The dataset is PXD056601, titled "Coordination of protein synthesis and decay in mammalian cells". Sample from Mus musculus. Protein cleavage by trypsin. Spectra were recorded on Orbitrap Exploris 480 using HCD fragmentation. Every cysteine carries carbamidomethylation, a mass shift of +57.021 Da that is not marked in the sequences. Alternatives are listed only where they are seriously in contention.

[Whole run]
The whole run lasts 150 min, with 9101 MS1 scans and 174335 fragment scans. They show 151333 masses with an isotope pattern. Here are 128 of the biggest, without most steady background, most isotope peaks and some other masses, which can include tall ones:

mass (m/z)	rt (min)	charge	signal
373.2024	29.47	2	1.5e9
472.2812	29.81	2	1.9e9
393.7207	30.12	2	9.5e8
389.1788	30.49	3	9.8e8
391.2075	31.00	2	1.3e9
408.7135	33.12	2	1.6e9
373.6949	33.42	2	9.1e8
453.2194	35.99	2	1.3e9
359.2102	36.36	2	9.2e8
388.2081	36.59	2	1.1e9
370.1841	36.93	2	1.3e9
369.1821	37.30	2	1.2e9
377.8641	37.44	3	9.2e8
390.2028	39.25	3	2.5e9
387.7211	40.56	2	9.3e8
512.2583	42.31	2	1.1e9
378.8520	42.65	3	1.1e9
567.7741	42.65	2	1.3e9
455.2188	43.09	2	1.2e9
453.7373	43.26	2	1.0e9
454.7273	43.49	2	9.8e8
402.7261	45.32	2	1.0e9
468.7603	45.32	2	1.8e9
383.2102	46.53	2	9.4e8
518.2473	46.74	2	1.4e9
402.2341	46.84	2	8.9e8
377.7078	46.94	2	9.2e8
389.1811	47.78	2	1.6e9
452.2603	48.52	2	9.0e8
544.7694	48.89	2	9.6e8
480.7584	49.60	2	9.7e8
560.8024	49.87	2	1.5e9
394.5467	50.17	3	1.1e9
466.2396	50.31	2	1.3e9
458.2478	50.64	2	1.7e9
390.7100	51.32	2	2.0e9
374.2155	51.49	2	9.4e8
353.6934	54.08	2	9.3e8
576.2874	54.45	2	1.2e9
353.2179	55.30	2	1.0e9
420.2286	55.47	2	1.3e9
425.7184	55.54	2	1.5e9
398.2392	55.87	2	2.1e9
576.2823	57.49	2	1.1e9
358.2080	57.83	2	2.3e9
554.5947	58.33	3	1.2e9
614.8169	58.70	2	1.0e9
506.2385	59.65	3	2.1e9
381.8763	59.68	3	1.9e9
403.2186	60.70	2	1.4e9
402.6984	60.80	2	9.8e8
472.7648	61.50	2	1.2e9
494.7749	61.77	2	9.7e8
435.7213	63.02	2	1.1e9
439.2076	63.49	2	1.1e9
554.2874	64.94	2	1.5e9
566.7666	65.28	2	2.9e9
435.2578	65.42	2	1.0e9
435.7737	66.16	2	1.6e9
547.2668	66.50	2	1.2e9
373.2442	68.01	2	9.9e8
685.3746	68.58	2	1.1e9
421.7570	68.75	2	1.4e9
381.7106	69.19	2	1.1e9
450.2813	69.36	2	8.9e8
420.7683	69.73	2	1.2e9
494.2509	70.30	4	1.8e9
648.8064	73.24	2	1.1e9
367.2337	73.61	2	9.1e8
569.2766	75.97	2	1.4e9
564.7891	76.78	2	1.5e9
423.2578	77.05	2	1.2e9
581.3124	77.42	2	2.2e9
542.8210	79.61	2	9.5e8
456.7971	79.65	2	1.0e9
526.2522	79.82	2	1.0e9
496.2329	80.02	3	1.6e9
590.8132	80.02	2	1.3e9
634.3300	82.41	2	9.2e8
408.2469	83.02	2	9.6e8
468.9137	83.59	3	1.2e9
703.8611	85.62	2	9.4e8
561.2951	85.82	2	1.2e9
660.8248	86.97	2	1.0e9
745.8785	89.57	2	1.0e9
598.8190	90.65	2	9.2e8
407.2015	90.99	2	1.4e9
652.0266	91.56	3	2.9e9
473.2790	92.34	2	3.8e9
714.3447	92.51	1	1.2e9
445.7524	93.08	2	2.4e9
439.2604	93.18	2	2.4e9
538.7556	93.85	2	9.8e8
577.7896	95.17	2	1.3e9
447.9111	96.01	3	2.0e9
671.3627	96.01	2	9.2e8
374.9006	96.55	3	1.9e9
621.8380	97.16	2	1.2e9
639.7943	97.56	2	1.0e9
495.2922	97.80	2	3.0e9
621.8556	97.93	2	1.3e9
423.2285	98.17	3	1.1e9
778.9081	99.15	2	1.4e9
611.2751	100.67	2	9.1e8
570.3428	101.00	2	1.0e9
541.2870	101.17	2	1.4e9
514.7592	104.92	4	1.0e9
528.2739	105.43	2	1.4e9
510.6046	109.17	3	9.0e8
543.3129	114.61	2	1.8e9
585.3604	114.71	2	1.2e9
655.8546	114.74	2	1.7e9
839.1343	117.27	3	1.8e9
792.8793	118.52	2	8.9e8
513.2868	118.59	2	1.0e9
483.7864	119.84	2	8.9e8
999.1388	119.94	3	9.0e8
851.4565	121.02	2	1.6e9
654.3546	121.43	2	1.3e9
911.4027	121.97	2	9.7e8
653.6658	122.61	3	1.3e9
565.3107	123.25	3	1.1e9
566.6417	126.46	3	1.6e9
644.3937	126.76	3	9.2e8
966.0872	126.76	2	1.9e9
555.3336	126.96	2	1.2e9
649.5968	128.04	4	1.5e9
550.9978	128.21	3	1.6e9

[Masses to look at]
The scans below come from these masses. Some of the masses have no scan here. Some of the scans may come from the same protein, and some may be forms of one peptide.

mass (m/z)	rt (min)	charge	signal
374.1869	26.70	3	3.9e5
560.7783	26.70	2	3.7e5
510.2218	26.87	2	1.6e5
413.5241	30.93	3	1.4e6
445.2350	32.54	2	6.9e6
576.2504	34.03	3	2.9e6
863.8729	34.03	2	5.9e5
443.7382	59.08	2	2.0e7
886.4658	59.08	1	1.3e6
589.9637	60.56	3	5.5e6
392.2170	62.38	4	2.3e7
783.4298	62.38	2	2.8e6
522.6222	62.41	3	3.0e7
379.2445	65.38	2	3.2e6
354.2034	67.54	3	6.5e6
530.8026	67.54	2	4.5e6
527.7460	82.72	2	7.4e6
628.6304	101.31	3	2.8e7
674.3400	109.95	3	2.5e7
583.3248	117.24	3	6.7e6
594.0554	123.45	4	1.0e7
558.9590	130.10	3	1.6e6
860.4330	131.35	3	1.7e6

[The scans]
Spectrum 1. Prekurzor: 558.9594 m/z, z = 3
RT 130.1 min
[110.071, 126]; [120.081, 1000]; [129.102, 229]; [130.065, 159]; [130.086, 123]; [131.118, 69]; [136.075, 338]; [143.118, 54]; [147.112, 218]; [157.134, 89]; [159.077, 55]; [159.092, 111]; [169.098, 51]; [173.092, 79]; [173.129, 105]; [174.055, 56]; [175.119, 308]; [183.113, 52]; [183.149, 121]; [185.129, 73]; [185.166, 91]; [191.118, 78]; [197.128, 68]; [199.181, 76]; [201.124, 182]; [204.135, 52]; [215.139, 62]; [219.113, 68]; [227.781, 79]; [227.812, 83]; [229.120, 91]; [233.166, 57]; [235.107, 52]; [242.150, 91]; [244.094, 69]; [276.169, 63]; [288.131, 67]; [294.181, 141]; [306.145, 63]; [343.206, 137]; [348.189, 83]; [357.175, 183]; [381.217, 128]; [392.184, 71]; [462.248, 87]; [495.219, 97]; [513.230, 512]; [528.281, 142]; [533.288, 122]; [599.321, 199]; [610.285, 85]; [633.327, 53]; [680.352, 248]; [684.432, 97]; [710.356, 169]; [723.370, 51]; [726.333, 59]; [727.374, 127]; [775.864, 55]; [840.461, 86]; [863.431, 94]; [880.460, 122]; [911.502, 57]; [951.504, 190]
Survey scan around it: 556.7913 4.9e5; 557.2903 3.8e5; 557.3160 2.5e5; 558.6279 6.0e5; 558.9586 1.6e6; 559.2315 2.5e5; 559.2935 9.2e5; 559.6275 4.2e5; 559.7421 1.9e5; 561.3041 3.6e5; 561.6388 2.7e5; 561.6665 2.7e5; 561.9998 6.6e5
Assignments: [(120.081, "imm(F)"), (129.102, "y1-H2O"), (130.086, "y1-NH3"), (136.075, "imm(Y)"), (147.112, "y1"), (242.150, "b2"), (276.169, "y2-H2O"), (288.131, "internal AFS-H2O"), (294.181, "y2"), (306.145, "internal AFS"), (357.175, "b3"), (381.217, "y3"), (392.184, "internal DLY"), (528.281, "y4"), (599.321, "y5"), (633.327, "b5"), (710.356, "y6-NH3"), (727.374, "y6"), (840.461, "y7"), (911.502, "y8")]
Rank 1: LQDLYMALQAFSFK
Assignment confidence: 99%
From: ATP-dependent RNA helicase DHX29 (Dhx29, Q6PGC1)

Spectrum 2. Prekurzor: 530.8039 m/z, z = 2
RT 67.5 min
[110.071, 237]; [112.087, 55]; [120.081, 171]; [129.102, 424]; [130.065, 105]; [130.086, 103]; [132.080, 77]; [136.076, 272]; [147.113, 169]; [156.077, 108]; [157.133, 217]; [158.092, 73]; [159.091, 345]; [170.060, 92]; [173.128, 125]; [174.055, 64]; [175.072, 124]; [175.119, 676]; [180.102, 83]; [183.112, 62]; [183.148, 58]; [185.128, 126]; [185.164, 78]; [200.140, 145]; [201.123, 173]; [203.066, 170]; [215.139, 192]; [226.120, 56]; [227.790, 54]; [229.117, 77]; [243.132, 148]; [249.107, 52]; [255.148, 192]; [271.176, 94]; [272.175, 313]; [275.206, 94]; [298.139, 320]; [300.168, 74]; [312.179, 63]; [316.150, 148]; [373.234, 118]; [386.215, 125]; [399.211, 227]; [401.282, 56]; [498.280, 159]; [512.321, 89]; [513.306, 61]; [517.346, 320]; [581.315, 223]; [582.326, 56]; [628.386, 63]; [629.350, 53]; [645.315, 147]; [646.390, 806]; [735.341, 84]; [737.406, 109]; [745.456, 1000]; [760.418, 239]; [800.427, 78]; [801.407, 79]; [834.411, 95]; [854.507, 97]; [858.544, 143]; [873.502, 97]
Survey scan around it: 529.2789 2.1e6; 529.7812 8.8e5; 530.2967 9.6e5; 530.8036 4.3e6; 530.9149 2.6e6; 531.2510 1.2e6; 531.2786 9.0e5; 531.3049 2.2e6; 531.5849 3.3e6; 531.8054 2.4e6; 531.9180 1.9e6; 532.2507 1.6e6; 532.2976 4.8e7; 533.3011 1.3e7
Assignments: [(112.087, "imm(R-NH3)"), (158.092, "y1-NH3"), (175.072, "a2"), (175.119, "y1"), (203.066, "b2"), (298.139, "b3-H2O"), (316.150, "b3"), (373.234, "y6++"), (517.346, "y4"), (645.315, "b6"), (646.390, "y5"), (745.456, "y6"), (858.544, "y7")]
Rank 1: DSIVETLKR
Assignment confidence: 99%
From: ATP-dependent RNA helicase DHX29 (Dhx29, Q6PGC1)

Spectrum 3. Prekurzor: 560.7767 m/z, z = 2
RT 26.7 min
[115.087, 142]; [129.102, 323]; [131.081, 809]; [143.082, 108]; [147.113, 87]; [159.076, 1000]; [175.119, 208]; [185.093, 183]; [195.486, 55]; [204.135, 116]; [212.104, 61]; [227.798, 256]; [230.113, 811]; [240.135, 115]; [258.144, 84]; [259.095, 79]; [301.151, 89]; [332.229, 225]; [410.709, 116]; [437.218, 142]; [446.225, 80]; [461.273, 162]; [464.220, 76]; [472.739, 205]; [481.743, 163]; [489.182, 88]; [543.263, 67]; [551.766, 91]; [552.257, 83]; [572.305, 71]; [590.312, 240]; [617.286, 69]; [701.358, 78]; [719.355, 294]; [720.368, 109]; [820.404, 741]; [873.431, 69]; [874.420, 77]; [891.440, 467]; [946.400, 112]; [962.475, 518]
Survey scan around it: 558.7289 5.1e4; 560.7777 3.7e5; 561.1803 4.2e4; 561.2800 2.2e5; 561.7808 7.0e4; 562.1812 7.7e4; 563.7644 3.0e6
Assignments: [(115.087, "internal AA-CO"), (129.102, "y1-H2O"), (131.081, "a2"), (143.082, "internal AA"), (147.113, "y1"), (159.076, "b2"), (204.135, "y2"), (212.104, "b3-H2O"), (230.113, "b3"), (240.135, "internal EK-H2O"), (258.144, "internal EK"), (259.095, "internal EE"), (301.151, "b4"), (332.229, "y3"), (410.709, "y7++"), (437.218, "y8-H2O++"), (446.225, "y8++"), (461.273, "y4"), (472.739, "y9-H2O++"), (481.743, "y9++"), (489.182, "internal TEEE"), (551.766, "prec-H2O++"), (572.305, "y5-H2O"), (590.312, "y5"), (719.355, "y6"), (820.404, "y7"), (873.431, "y8-H2O"), (874.420, "y8-NH3"), (891.440, "y8"), (962.475, "y9")]
Rank 1: SAAATEEEKGK
Assignment confidence: 99%
From: ATP-dependent RNA helicase DHX29 (Dhx29, Q6PGC1)

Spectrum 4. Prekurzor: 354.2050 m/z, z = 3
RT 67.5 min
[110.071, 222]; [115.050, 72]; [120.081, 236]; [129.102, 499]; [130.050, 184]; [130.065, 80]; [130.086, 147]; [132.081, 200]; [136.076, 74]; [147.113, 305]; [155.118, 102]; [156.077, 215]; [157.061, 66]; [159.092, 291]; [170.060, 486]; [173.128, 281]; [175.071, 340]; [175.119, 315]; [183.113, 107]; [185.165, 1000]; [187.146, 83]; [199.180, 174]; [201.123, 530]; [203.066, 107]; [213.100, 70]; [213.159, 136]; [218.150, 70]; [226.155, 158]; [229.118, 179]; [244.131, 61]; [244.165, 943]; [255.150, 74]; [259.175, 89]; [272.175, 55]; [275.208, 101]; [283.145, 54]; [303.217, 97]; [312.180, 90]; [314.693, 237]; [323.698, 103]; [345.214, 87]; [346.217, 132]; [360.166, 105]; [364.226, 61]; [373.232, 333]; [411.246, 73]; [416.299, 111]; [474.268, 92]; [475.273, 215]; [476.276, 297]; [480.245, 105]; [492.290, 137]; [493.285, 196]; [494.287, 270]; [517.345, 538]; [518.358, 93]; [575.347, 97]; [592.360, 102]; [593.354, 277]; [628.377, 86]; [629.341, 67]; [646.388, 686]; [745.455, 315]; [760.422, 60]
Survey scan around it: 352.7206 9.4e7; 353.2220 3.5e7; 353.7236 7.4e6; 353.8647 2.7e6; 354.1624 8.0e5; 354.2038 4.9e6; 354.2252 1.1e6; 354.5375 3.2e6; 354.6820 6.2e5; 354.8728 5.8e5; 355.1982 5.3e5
The same neutral mass as scan 2, in a different charge state and at about the same time. Recurring here: scan 2's b2, y1, y4, y5, y6 and y6++.
Assignments: [(175.071, "a2"), (175.119, "y1"), (203.066, "b2"), (259.175, "y4++"), (303.217, "y2"), (314.693, "y5-H2O++"), (323.698, "y5++"), (364.226, "y6-H2O++"), (373.232, "y6++"), (416.299, "y3"), (517.345, "y4"), (628.377, "y5-H2O"), (646.388, "y5"), (745.455, "y6")]
Rank 1: DSIVETLKR
Assignment confidence: 99%
From: ATP-dependent RNA helicase DHX29 (Dhx29, Q6PGC1)

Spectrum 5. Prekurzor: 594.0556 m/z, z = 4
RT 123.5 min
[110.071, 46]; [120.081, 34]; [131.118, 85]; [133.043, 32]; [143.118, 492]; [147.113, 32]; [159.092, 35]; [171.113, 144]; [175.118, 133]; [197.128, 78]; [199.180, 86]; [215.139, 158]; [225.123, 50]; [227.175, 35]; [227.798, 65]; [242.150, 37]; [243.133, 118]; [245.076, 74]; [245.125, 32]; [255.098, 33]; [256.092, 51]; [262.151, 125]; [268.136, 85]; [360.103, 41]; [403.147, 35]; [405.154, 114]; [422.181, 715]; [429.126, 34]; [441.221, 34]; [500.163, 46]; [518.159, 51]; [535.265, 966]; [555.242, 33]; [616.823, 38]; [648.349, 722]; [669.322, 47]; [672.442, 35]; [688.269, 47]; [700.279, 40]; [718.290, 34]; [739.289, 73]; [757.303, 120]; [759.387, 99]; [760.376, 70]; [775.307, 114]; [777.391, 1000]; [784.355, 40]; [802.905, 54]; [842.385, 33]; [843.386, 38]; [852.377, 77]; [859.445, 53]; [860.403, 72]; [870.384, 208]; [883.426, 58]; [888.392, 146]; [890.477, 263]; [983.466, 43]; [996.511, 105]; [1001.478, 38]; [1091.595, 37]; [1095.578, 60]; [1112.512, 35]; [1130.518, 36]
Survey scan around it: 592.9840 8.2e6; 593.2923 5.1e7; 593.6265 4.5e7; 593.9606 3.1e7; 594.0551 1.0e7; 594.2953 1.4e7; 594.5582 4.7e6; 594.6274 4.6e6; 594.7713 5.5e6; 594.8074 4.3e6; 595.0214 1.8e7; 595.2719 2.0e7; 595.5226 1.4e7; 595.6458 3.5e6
Assignments: [(110.071, "imm(H)"), (175.118, "y1"), (225.123, "b2-NH3"), (242.150, "b2"), (441.221, "y3"), (616.823, "y10++"), (669.322, "y5"), (784.355, "y6"), (802.905, "y14++"), (859.445, "y15++"), (883.426, "y7"), (996.511, "y8"), (1095.578, "y9")]
Rank 1: LQEDGLLADVSHVIVDEVHER
Assignment confidence: 90%
From: ATP-dependent RNA helicase DHX29 (Dhx29, Q6PGC1)
Probably mixed in: GLGTDEDSLIEIICSR (3+, m/z 593.29): b2 171.113, y2 262.151, y3 422.181, y4 535.265, y5 648.349, b8 775.307, y6 777.391, b9 888.392, y7 890.477, b10 1001.478, b11 1130.518

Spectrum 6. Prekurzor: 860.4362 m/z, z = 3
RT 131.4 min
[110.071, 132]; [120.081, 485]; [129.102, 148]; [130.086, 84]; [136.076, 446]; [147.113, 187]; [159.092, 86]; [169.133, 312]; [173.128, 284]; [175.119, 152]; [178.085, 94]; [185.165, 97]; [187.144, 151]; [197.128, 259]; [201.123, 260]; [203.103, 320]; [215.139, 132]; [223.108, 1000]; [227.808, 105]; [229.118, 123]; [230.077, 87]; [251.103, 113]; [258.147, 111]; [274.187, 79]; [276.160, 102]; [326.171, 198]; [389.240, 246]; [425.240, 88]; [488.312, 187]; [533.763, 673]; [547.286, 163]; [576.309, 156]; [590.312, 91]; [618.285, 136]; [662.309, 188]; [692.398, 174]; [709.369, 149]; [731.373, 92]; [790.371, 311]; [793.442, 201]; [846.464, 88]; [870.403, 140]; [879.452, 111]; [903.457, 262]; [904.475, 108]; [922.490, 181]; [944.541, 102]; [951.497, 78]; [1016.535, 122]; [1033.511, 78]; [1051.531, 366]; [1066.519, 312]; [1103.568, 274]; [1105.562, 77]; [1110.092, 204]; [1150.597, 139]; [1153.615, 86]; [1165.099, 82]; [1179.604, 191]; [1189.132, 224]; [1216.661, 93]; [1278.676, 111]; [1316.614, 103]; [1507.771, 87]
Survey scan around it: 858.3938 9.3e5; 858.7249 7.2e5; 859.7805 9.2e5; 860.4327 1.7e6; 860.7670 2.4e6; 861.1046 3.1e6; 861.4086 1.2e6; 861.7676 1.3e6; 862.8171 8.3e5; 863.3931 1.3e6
Assignments: [(110.071, "imm(H)"), (120.081, "imm(F)"), (129.102, "y1-H2O"), (130.086, "y1-NH3"), (136.076, "imm(Y)"), (147.113, "y1"), (223.108, "a2"), (251.103, "b2"), (258.147, "y2-H2O"), (326.171, "internal PVE"), (389.240, "y3"), (425.240, "internal PVEV"), (488.312, "y4"), (692.398, "y6"), (709.369, "internal PVEVFH"), (793.442, "y7"), (879.452, "y15++"), (904.475, "y8-H2O"), (922.490, "y8"), (1033.511, "y9-H2O"), (1051.531, "y9"), (1150.597, "y10"), (1165.099, "y20++"), (1316.614, "b11")]
Rank 1: SYPVEVFHLEDIVEETGFVLEK
Assignment confidence: 99%
From: ATP-dependent RNA helicase DHX29 (Dhx29, Q6PGC1)
Probably mixed in: NDFQLIGIQDGYLSLLQDSGEVR (3+, m/z 860.77): y1 175.119, b2 230.077, y2 274.187, y5 547.286, b5 618.285, y6 662.309, b6 731.373, y7 790.371, y8 903.457, y9 1016.535, y10 1103.568, y11 1216.661

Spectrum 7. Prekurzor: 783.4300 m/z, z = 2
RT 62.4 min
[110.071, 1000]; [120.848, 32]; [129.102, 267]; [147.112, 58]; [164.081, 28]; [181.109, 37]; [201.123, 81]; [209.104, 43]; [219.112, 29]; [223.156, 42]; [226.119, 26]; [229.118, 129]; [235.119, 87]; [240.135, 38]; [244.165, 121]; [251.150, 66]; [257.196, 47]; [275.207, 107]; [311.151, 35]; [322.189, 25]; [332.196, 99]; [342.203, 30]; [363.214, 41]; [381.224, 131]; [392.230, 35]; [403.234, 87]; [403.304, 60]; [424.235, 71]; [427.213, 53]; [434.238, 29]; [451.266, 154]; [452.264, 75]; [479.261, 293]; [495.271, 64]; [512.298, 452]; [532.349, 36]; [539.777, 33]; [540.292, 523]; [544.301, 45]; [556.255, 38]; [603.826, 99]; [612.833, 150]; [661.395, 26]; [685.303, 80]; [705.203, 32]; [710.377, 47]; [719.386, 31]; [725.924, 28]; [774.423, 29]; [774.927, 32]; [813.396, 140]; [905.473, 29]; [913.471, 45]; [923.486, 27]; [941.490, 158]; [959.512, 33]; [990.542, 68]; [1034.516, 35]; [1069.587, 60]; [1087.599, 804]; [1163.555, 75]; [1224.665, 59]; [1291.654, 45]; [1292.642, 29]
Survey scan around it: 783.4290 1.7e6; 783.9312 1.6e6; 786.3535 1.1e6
Assignments: [(110.071, "imm(H)"), (129.102, "y1-H2O"), (147.112, "y1"), (201.123, "a2"), (223.156, "internal LH-CO"), (229.118, "b2"), (235.119, "internal HP"), (251.150, "internal LH"), (257.196, "y2-H2O"), (275.207, "y2"), (342.203, "b3"), (403.304, "y3"), (451.266, "a4"), (452.264, "y7++"), (479.261, "b4"), (532.349, "y4"), (544.301, "y9++"), (603.826, "y10-H2O++"), (612.833, "y10++"), (661.395, "y5"), (685.303, "internal PSLEEE"), (710.377, "b12++"), (725.924, "y12++"), (774.423, "prec-H2O++"), (774.927, "prec-NH3++"), (905.473, "b8"), (990.542, "y8"), (1034.516, "b9"), (1069.587, "y9-H2O"), (1087.599, "y9"), (1163.555, "b10"), (1224.665, "y10"), (1291.654, "b11")]
Rank 1: DLLHPSLEEEKKK
Assignment confidence: 99%
From: Small ribosomal subunit protein eS27-like (Rps27l, Q6ZWY3)

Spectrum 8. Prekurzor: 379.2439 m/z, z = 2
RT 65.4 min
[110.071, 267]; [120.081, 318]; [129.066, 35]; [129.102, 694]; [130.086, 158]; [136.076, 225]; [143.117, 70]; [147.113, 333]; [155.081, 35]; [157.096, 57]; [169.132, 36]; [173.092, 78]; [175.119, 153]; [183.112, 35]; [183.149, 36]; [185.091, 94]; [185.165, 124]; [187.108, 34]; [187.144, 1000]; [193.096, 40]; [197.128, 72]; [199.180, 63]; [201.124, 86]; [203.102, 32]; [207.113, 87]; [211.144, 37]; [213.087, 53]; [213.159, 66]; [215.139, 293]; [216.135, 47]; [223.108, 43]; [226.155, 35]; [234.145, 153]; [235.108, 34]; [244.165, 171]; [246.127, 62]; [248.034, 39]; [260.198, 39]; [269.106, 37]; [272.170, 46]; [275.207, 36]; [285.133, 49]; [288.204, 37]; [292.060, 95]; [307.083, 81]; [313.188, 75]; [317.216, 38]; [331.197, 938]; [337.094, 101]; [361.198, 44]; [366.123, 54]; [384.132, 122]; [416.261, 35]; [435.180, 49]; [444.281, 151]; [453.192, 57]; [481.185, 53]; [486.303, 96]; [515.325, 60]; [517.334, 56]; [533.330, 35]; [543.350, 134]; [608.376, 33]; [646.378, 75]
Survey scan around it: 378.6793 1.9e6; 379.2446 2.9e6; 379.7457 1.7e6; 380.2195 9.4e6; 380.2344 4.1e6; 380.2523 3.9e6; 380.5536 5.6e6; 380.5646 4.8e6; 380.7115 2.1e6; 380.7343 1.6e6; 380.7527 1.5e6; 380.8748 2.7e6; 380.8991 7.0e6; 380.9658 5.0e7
Assignments: [(129.102, "y1-H2O"), (130.086, "y1-NH3"), (147.113, "y1"), (157.096, "internal PS-CO"), (183.149, "internal IP-CO"), (185.091, "internal PS"), (185.165, "internal LV-CO"), (187.144, "a2"), (197.128, "b2-H2O"), (211.144, "internal IP"), (213.159, "internal LV"), (215.139, "b2"), (216.135, "y2-H2O"), (234.145, "y2"), (313.188, "y3-H2O"), (331.197, "y3"), (444.281, "y4"), (543.350, "y5")]
Rank 1: TLVIPSK
Assignment confidence: 99%
From: Inner nuclear membrane protein Man1 (Lemd3, Q9WU40)

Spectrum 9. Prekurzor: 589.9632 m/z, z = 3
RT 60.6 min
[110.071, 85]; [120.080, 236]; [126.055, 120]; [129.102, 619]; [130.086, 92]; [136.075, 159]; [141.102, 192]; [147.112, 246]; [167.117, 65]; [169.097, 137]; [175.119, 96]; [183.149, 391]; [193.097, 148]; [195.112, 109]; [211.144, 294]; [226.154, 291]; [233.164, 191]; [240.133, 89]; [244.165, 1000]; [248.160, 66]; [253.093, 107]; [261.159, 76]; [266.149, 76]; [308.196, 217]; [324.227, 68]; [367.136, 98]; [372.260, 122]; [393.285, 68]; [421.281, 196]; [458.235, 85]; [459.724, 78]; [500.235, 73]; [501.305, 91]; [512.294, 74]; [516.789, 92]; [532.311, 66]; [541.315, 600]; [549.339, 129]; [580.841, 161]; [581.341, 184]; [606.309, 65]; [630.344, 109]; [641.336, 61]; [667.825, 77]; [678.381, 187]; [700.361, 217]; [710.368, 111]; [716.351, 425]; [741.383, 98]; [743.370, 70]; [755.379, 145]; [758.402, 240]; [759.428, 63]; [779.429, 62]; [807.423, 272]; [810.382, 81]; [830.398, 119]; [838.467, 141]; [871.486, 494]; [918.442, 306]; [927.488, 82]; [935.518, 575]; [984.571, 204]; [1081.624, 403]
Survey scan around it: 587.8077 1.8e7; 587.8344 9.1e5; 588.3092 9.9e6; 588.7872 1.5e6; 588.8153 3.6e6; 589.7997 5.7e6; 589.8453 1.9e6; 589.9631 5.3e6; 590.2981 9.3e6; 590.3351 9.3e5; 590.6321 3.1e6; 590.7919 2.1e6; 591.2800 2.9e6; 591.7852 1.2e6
Assignments: [(110.071, "imm(H)"), (141.102, "a2"), (169.097, "b2"), (175.119, "y1"), (266.149, "b3"), (458.235, "y4"), (667.825, "y14++"), (716.351, "y15++"), (810.382, "y8")]
Rank 1: APPAPPAAGEVTGGHPGER
Assignment confidence: 90%
From: Inner nuclear membrane protein Man1 (Lemd3, Q9WU40)

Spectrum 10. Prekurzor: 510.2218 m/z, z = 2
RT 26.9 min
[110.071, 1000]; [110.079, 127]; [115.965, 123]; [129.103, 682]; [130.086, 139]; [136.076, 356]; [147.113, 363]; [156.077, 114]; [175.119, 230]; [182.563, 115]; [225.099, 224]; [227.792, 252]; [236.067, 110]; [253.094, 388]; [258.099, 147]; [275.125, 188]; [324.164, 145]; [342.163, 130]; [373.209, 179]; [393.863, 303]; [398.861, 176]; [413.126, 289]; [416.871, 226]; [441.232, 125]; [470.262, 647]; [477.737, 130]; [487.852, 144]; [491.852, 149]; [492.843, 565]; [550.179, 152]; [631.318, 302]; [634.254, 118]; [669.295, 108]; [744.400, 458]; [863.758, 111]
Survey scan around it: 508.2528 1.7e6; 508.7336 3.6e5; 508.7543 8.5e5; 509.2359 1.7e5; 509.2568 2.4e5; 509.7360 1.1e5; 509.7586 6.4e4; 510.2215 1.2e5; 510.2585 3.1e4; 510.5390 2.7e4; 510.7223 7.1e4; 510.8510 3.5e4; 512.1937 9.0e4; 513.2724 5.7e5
Assignments: [(110.071, "imm(H)"), (129.103, "y1-H2O"), (130.086, "y1-NH3"), (147.113, "y1"), (225.099, "a2"), (253.094, "b2"), (373.209, "y3"), (413.126, "b3"), (470.262, "y4"), (550.179, "b4")]
Rank 1: DHCHPPEK
Assignment confidence: 98%
From: FLYWCH-type zinc finger-containing protein 1 (Flywch1, Q8CI03)

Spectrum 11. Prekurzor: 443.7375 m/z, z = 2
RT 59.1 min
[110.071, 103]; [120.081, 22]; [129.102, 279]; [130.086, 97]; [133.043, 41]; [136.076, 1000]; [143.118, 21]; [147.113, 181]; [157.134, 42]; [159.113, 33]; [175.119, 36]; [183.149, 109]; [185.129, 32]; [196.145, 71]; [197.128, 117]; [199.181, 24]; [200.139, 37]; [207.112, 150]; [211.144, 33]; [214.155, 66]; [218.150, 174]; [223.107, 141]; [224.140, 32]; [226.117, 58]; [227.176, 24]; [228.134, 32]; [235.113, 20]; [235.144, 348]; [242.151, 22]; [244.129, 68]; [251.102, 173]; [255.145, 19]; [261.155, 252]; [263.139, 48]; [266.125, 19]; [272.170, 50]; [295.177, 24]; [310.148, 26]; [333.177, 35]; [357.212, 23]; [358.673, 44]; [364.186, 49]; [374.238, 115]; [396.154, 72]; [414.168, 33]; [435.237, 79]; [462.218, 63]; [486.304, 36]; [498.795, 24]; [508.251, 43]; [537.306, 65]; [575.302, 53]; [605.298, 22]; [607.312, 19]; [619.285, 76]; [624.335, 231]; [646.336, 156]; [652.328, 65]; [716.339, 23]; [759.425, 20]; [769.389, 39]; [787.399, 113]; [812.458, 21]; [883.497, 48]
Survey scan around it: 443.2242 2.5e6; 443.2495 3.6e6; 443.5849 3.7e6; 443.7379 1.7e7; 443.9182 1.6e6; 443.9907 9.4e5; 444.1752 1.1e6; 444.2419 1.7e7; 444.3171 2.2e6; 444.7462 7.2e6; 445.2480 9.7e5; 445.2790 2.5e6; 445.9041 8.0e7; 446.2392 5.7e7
Assignments: [(129.102, "y1-H2O"), (130.086, "y1-NH3"), (136.076, "imm(Y)"), (147.113, "y1"), (200.139, "internal LN-CO"), (223.107, "internal YS-CO"), (228.134, "internal LN"), (235.144, "a2"), (244.129, "y2-NH3"), (251.102, "internal YS"), (261.155, "y2"), (263.139, "b2"), (357.212, "y3-NH3"), (364.186, "internal SYL"), (374.238, "y3"), (396.154, "internal YSY-H2O"), (414.168, "internal YSY"), (537.306, "y4"), (607.312, "y5-NH3"), (624.335, "y5"), (769.389, "y6-H2O"), (787.399, "y6")]
Rank 1: VYSYLNK
Assignment confidence: 99%
From: NPC intracellular cholesterol transporter 2 (Npc2, Q9Z0J0)

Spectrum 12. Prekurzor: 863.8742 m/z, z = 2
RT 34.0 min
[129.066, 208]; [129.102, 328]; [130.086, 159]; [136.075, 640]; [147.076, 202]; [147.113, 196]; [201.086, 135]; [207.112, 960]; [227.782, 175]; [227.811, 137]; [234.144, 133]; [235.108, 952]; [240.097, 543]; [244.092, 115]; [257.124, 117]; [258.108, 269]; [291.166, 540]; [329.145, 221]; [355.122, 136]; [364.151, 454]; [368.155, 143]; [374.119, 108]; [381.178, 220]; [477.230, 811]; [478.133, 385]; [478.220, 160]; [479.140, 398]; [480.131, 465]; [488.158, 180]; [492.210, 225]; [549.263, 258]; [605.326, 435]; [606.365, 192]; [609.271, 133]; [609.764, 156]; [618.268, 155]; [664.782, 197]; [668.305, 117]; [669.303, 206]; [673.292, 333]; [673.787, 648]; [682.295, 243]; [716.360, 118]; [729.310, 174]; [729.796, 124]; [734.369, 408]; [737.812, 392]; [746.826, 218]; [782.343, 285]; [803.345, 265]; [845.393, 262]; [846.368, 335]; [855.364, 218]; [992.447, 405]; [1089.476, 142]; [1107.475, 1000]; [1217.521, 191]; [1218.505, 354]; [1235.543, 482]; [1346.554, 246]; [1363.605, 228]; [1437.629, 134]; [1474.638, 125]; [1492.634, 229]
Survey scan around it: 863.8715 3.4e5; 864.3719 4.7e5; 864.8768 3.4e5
Assignments: [(129.102, "y1-H2O"), (130.086, "y1-NH3"), (136.075, "imm(Y)"), (147.113, "y1"), (201.086, "internal AE"), (207.112, "a2"), (234.144, "y2"), (235.108, "b2"), (240.097, "internal EQ-H2O"), (244.092, "internal QD"), (257.124, "internal QQ"), (258.108, "internal EQ"), (291.166, "y3"), (329.145, "internal AEQ"), (364.151, "b3"), (374.119, "internal DEE"), (477.230, "y5"), (492.210, "b4"), (605.326, "y6"), (609.271, "y11-H2O++"), (609.764, "y11-NH3++"), (618.268, "y11++"), (673.292, "y12-H2O++"), (673.787, "y12-NH3++"), (682.295, "y12++"), (716.360, "y7-H2O"), (734.369, "y7"), (737.812, "y13-H2O++"), (746.826, "y13++"), (782.343, "y14++"), (845.393, "y8-H2O"), (855.364, "prec-NH3++"), (992.447, "y9"), (1089.476, "y10-H2O"), (1107.475, "y10"), (1217.521, "y11-H2O"), (1218.505, "y11-NH3"), (1235.543, "y11"), (1346.554, "y12-NH3"), (1363.605, "y12"), (1474.638, "y13-H2O"), (1492.634, "y13")]
Rank 1: YAEQQDEEEKGEGSK
Assignment confidence: 99%
From: ATP-dependent RNA helicase DHX29 (Dhx29, Q6PGC1)

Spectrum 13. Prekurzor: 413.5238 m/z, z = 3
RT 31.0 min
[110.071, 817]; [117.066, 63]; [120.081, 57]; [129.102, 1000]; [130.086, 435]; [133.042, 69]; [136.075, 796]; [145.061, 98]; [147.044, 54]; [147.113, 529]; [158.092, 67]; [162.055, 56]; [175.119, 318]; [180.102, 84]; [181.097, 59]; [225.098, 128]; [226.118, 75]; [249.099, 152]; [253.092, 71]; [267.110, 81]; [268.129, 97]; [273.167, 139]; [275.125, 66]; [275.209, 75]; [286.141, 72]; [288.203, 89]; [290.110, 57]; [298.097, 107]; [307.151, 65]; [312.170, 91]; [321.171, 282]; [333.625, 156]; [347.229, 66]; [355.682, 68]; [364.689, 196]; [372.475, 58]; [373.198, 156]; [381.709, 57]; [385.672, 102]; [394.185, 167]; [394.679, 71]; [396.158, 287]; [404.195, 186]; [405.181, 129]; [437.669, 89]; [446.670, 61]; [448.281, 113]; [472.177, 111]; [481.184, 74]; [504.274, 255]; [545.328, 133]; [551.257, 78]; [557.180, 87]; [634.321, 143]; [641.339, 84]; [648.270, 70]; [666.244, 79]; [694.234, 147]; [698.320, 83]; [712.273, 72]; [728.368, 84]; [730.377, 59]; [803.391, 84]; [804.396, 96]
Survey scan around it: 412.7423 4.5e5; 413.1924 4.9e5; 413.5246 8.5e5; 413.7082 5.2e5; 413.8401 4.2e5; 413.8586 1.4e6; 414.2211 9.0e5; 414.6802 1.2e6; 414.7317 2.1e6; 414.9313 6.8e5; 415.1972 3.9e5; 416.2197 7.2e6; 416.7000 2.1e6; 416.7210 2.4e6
Assignments: [(110.071, "imm(H)"), (117.066, "a2"), (129.102, "y1-H2O"), (130.086, "y1-NH3"), (133.042, "imm(C(cam))"), (145.061, "b2"), (147.113, "y1"), (268.129, "internal PTS-H2O"), (273.167, "y5++"), (286.141, "internal PTS"), (347.229, "y3"), (437.669, "b8-H2O++"), (446.670, "b8++"), (448.281, "y4"), (481.184, "b9-H2O++"), (545.328, "y5"), (557.180, "b5"), (666.244, "a6"), (694.234, "b6")]
Rank 1: SGDHCHPTSIK
Assignment confidence: 99%
From: Transcription factor 20 (Tcf20, Q9EPQ8)

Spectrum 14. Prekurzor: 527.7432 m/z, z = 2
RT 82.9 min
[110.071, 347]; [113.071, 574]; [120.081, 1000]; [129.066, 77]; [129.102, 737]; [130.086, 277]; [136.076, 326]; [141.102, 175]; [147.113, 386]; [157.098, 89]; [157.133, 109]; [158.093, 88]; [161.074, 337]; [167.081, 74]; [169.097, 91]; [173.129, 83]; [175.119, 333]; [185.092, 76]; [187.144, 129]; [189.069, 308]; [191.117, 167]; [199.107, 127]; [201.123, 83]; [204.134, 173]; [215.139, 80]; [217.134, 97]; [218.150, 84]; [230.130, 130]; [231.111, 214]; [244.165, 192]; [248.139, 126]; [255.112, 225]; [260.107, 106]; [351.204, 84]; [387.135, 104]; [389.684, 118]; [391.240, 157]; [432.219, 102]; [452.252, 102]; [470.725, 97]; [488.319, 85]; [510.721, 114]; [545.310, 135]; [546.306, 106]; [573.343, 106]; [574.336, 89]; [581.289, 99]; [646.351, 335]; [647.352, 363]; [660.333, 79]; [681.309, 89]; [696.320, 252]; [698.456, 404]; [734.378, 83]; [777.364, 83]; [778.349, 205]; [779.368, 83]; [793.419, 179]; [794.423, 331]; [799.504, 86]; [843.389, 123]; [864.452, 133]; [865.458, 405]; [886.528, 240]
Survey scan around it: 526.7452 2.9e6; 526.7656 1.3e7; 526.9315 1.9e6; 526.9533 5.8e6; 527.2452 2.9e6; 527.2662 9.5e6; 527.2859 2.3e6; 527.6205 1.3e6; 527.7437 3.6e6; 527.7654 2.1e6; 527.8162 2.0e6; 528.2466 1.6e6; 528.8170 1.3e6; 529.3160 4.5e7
Assignments: [(120.081, "imm(F)"), (129.102, "y1-H2O"), (130.086, "y1-NH3"), (147.113, "y1"), (204.134, "y2"), (351.204, "y3"), (452.252, "y4"), (470.725, "y8++"), (581.289, "y5"), (696.320, "y6"), (843.389, "y7")]
Rank 1: NPFDETFGK
Assignment confidence: 99%
From: Inner nuclear membrane protein Man1 (Lemd3, Q9WU40)
Probably mixed in: GMAFTLQER (2+, m/z 526.76): y1 175.119, b2 189.069, b3 260.107, y3 432.219, y5 646.351, y6 793.419

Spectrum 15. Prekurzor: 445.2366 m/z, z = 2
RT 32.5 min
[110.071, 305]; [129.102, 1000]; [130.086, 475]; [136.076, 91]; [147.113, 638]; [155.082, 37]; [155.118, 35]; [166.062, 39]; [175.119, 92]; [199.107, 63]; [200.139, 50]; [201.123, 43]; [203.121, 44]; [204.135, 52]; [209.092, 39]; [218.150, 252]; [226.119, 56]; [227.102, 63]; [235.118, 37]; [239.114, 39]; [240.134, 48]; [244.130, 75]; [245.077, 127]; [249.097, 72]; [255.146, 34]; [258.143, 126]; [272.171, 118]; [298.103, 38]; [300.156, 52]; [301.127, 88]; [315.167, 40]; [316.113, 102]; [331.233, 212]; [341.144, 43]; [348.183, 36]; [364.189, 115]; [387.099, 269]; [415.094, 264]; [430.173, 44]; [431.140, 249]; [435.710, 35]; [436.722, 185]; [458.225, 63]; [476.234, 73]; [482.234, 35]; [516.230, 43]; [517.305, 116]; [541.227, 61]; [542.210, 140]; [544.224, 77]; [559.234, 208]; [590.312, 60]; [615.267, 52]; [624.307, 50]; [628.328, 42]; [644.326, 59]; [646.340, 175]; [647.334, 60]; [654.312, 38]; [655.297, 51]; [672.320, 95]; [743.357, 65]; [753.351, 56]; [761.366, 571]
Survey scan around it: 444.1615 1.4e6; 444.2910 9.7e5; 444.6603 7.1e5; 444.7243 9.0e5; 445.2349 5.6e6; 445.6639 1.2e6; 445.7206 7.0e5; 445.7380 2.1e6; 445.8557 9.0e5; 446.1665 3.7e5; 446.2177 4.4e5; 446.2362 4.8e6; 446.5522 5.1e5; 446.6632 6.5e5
Assignments: [(129.102, "y1-H2O"), (130.086, "y1-NH3"), (147.113, "y1"), (200.139, "y2-H2O"), (201.123, "y2-NH3"), (218.150, "y2"), (226.119, "b2-H2O"), (227.102, "b2-NH3"), (244.130, "b2"), (245.077, "internal DE"), (298.103, "internal DEA-H2O"), (300.156, "internal ADL"), (316.113, "internal DEA"), (331.233, "y3"), (431.140, "internal DEAD"), (436.722, "prec-NH3++"), (541.227, "b5-H2O"), (542.210, "b5-NH3"), (559.234, "b5"), (628.328, "y6-H2O"), (644.326, "a6"), (646.340, "y6"), (654.312, "b6-H2O"), (655.297, "b6-NH3"), (672.320, "b6"), (743.357, "b7"), (761.366, "y7")]
Rank 1: KDEADLAK
Assignment confidence: 99%
From: ATP-dependent RNA helicase DHX29 (Dhx29, Q6PGC1)

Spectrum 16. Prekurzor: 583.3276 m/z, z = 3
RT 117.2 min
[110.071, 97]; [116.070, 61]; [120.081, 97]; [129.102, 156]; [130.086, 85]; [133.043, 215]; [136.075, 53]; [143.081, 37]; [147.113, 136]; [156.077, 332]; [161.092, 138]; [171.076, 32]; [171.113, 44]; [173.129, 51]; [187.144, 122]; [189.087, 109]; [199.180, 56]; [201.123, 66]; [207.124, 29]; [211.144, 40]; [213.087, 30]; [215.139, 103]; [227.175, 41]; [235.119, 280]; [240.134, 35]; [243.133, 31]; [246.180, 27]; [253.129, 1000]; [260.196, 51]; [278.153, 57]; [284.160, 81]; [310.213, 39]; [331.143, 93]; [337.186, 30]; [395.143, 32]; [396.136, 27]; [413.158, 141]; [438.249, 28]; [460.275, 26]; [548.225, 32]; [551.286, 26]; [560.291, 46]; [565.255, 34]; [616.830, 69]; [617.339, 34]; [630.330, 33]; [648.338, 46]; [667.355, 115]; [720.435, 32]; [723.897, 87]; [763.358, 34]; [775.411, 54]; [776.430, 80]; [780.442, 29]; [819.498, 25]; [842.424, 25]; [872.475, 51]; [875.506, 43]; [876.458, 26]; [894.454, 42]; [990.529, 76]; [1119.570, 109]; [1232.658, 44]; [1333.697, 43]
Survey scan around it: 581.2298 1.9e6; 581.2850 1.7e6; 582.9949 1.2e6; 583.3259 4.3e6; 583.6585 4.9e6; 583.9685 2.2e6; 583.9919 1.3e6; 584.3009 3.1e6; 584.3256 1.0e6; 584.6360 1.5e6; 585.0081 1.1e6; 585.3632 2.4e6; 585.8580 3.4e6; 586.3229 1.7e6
Assignments: [(129.102, "y1-H2O"), (130.086, "y1-NH3"), (147.113, "y1"), (161.092, "a2"), (171.076, "b2-H2O"), (189.087, "b2"), (278.153, "y2"), (284.160, "b3-H2O"), (438.249, "y7++"), (551.286, "y9-H2O++"), (560.291, "y9++"), (616.830, "y10++"), (630.330, "y5-H2O"), (648.338, "y5"), (667.355, "y11++"), (723.897, "y12++"), (776.430, "y6"), (780.442, "y13++"), (875.506, "y7"), (990.529, "y8"), (1119.570, "y9"), (1232.658, "y10"), (1333.697, "y11")]
Rank 1: TSLLTLEDVKQELMK
Assignment confidence: 90%
From: ATP-dependent RNA helicase DHX29 (Dhx29, Q6PGC1)

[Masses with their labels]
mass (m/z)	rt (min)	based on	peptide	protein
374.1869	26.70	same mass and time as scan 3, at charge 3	SAAATEEEKGK	Dhx29
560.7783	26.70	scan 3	SAAATEEEKGK	Dhx29
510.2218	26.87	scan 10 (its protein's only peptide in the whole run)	DHCHPPEK	Flywch1 (rests on one peptide)
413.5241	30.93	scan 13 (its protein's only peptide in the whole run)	SGDHCHPTSIK	Tcf20 (rests on one peptide)
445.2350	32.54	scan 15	KDEADLAK	Dhx29
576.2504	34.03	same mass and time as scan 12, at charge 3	YAEQQDEEEKGEGSK	Dhx29
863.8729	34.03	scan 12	YAEQQDEEEKGEGSK	Dhx29
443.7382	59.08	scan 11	VYSYLNK	Npc2
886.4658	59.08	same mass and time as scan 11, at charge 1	VYSYLNK	Npc2
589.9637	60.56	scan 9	APPAPPAAGEVTGGHPGER	Lemd3
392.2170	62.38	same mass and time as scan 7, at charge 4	DLLHPSLEEEKKK	Rps27l
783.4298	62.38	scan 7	DLLHPSLEEEKKK	Rps27l
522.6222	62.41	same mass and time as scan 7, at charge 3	DLLHPSLEEEKKK	Rps27l
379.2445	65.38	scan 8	TLVIPSK	Lemd3
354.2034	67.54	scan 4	DSIVETLKR	Dhx29
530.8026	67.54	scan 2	DSIVETLKR	Dhx29
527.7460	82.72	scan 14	NPFDETFGK	Lemd3
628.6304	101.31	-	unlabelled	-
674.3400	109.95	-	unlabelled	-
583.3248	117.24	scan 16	TSLLTLEDVKQELMK	Dhx29
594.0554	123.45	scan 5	LQEDGLLADVSHVIVDEVHER	Dhx29
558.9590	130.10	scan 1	LQDLYMALQAFSFK	Dhx29
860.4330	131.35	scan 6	SYPVEVFHLEDIVEETGFVLEK	Dhx29

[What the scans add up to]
- Scans 1, 2, 3, 4, 5, 6, 12, 15 and 16: 8 peptides of ATP-dependent RNA helicase DHX29 (Dhx29, Q6PGC1). These scans cover residues 122-135, 234-248, 345-355, 578-586, 686-706, 757-778, 1117-1124 and 1168-1182 of its 1365 residues.
- Scans 8, 9 and 14: 3 peptides of Inner nuclear membrane protein Man1 (Lemd3, Q9WU40). These scans cover residues 172-190, 520-528 and 767-773 of its 921 residues.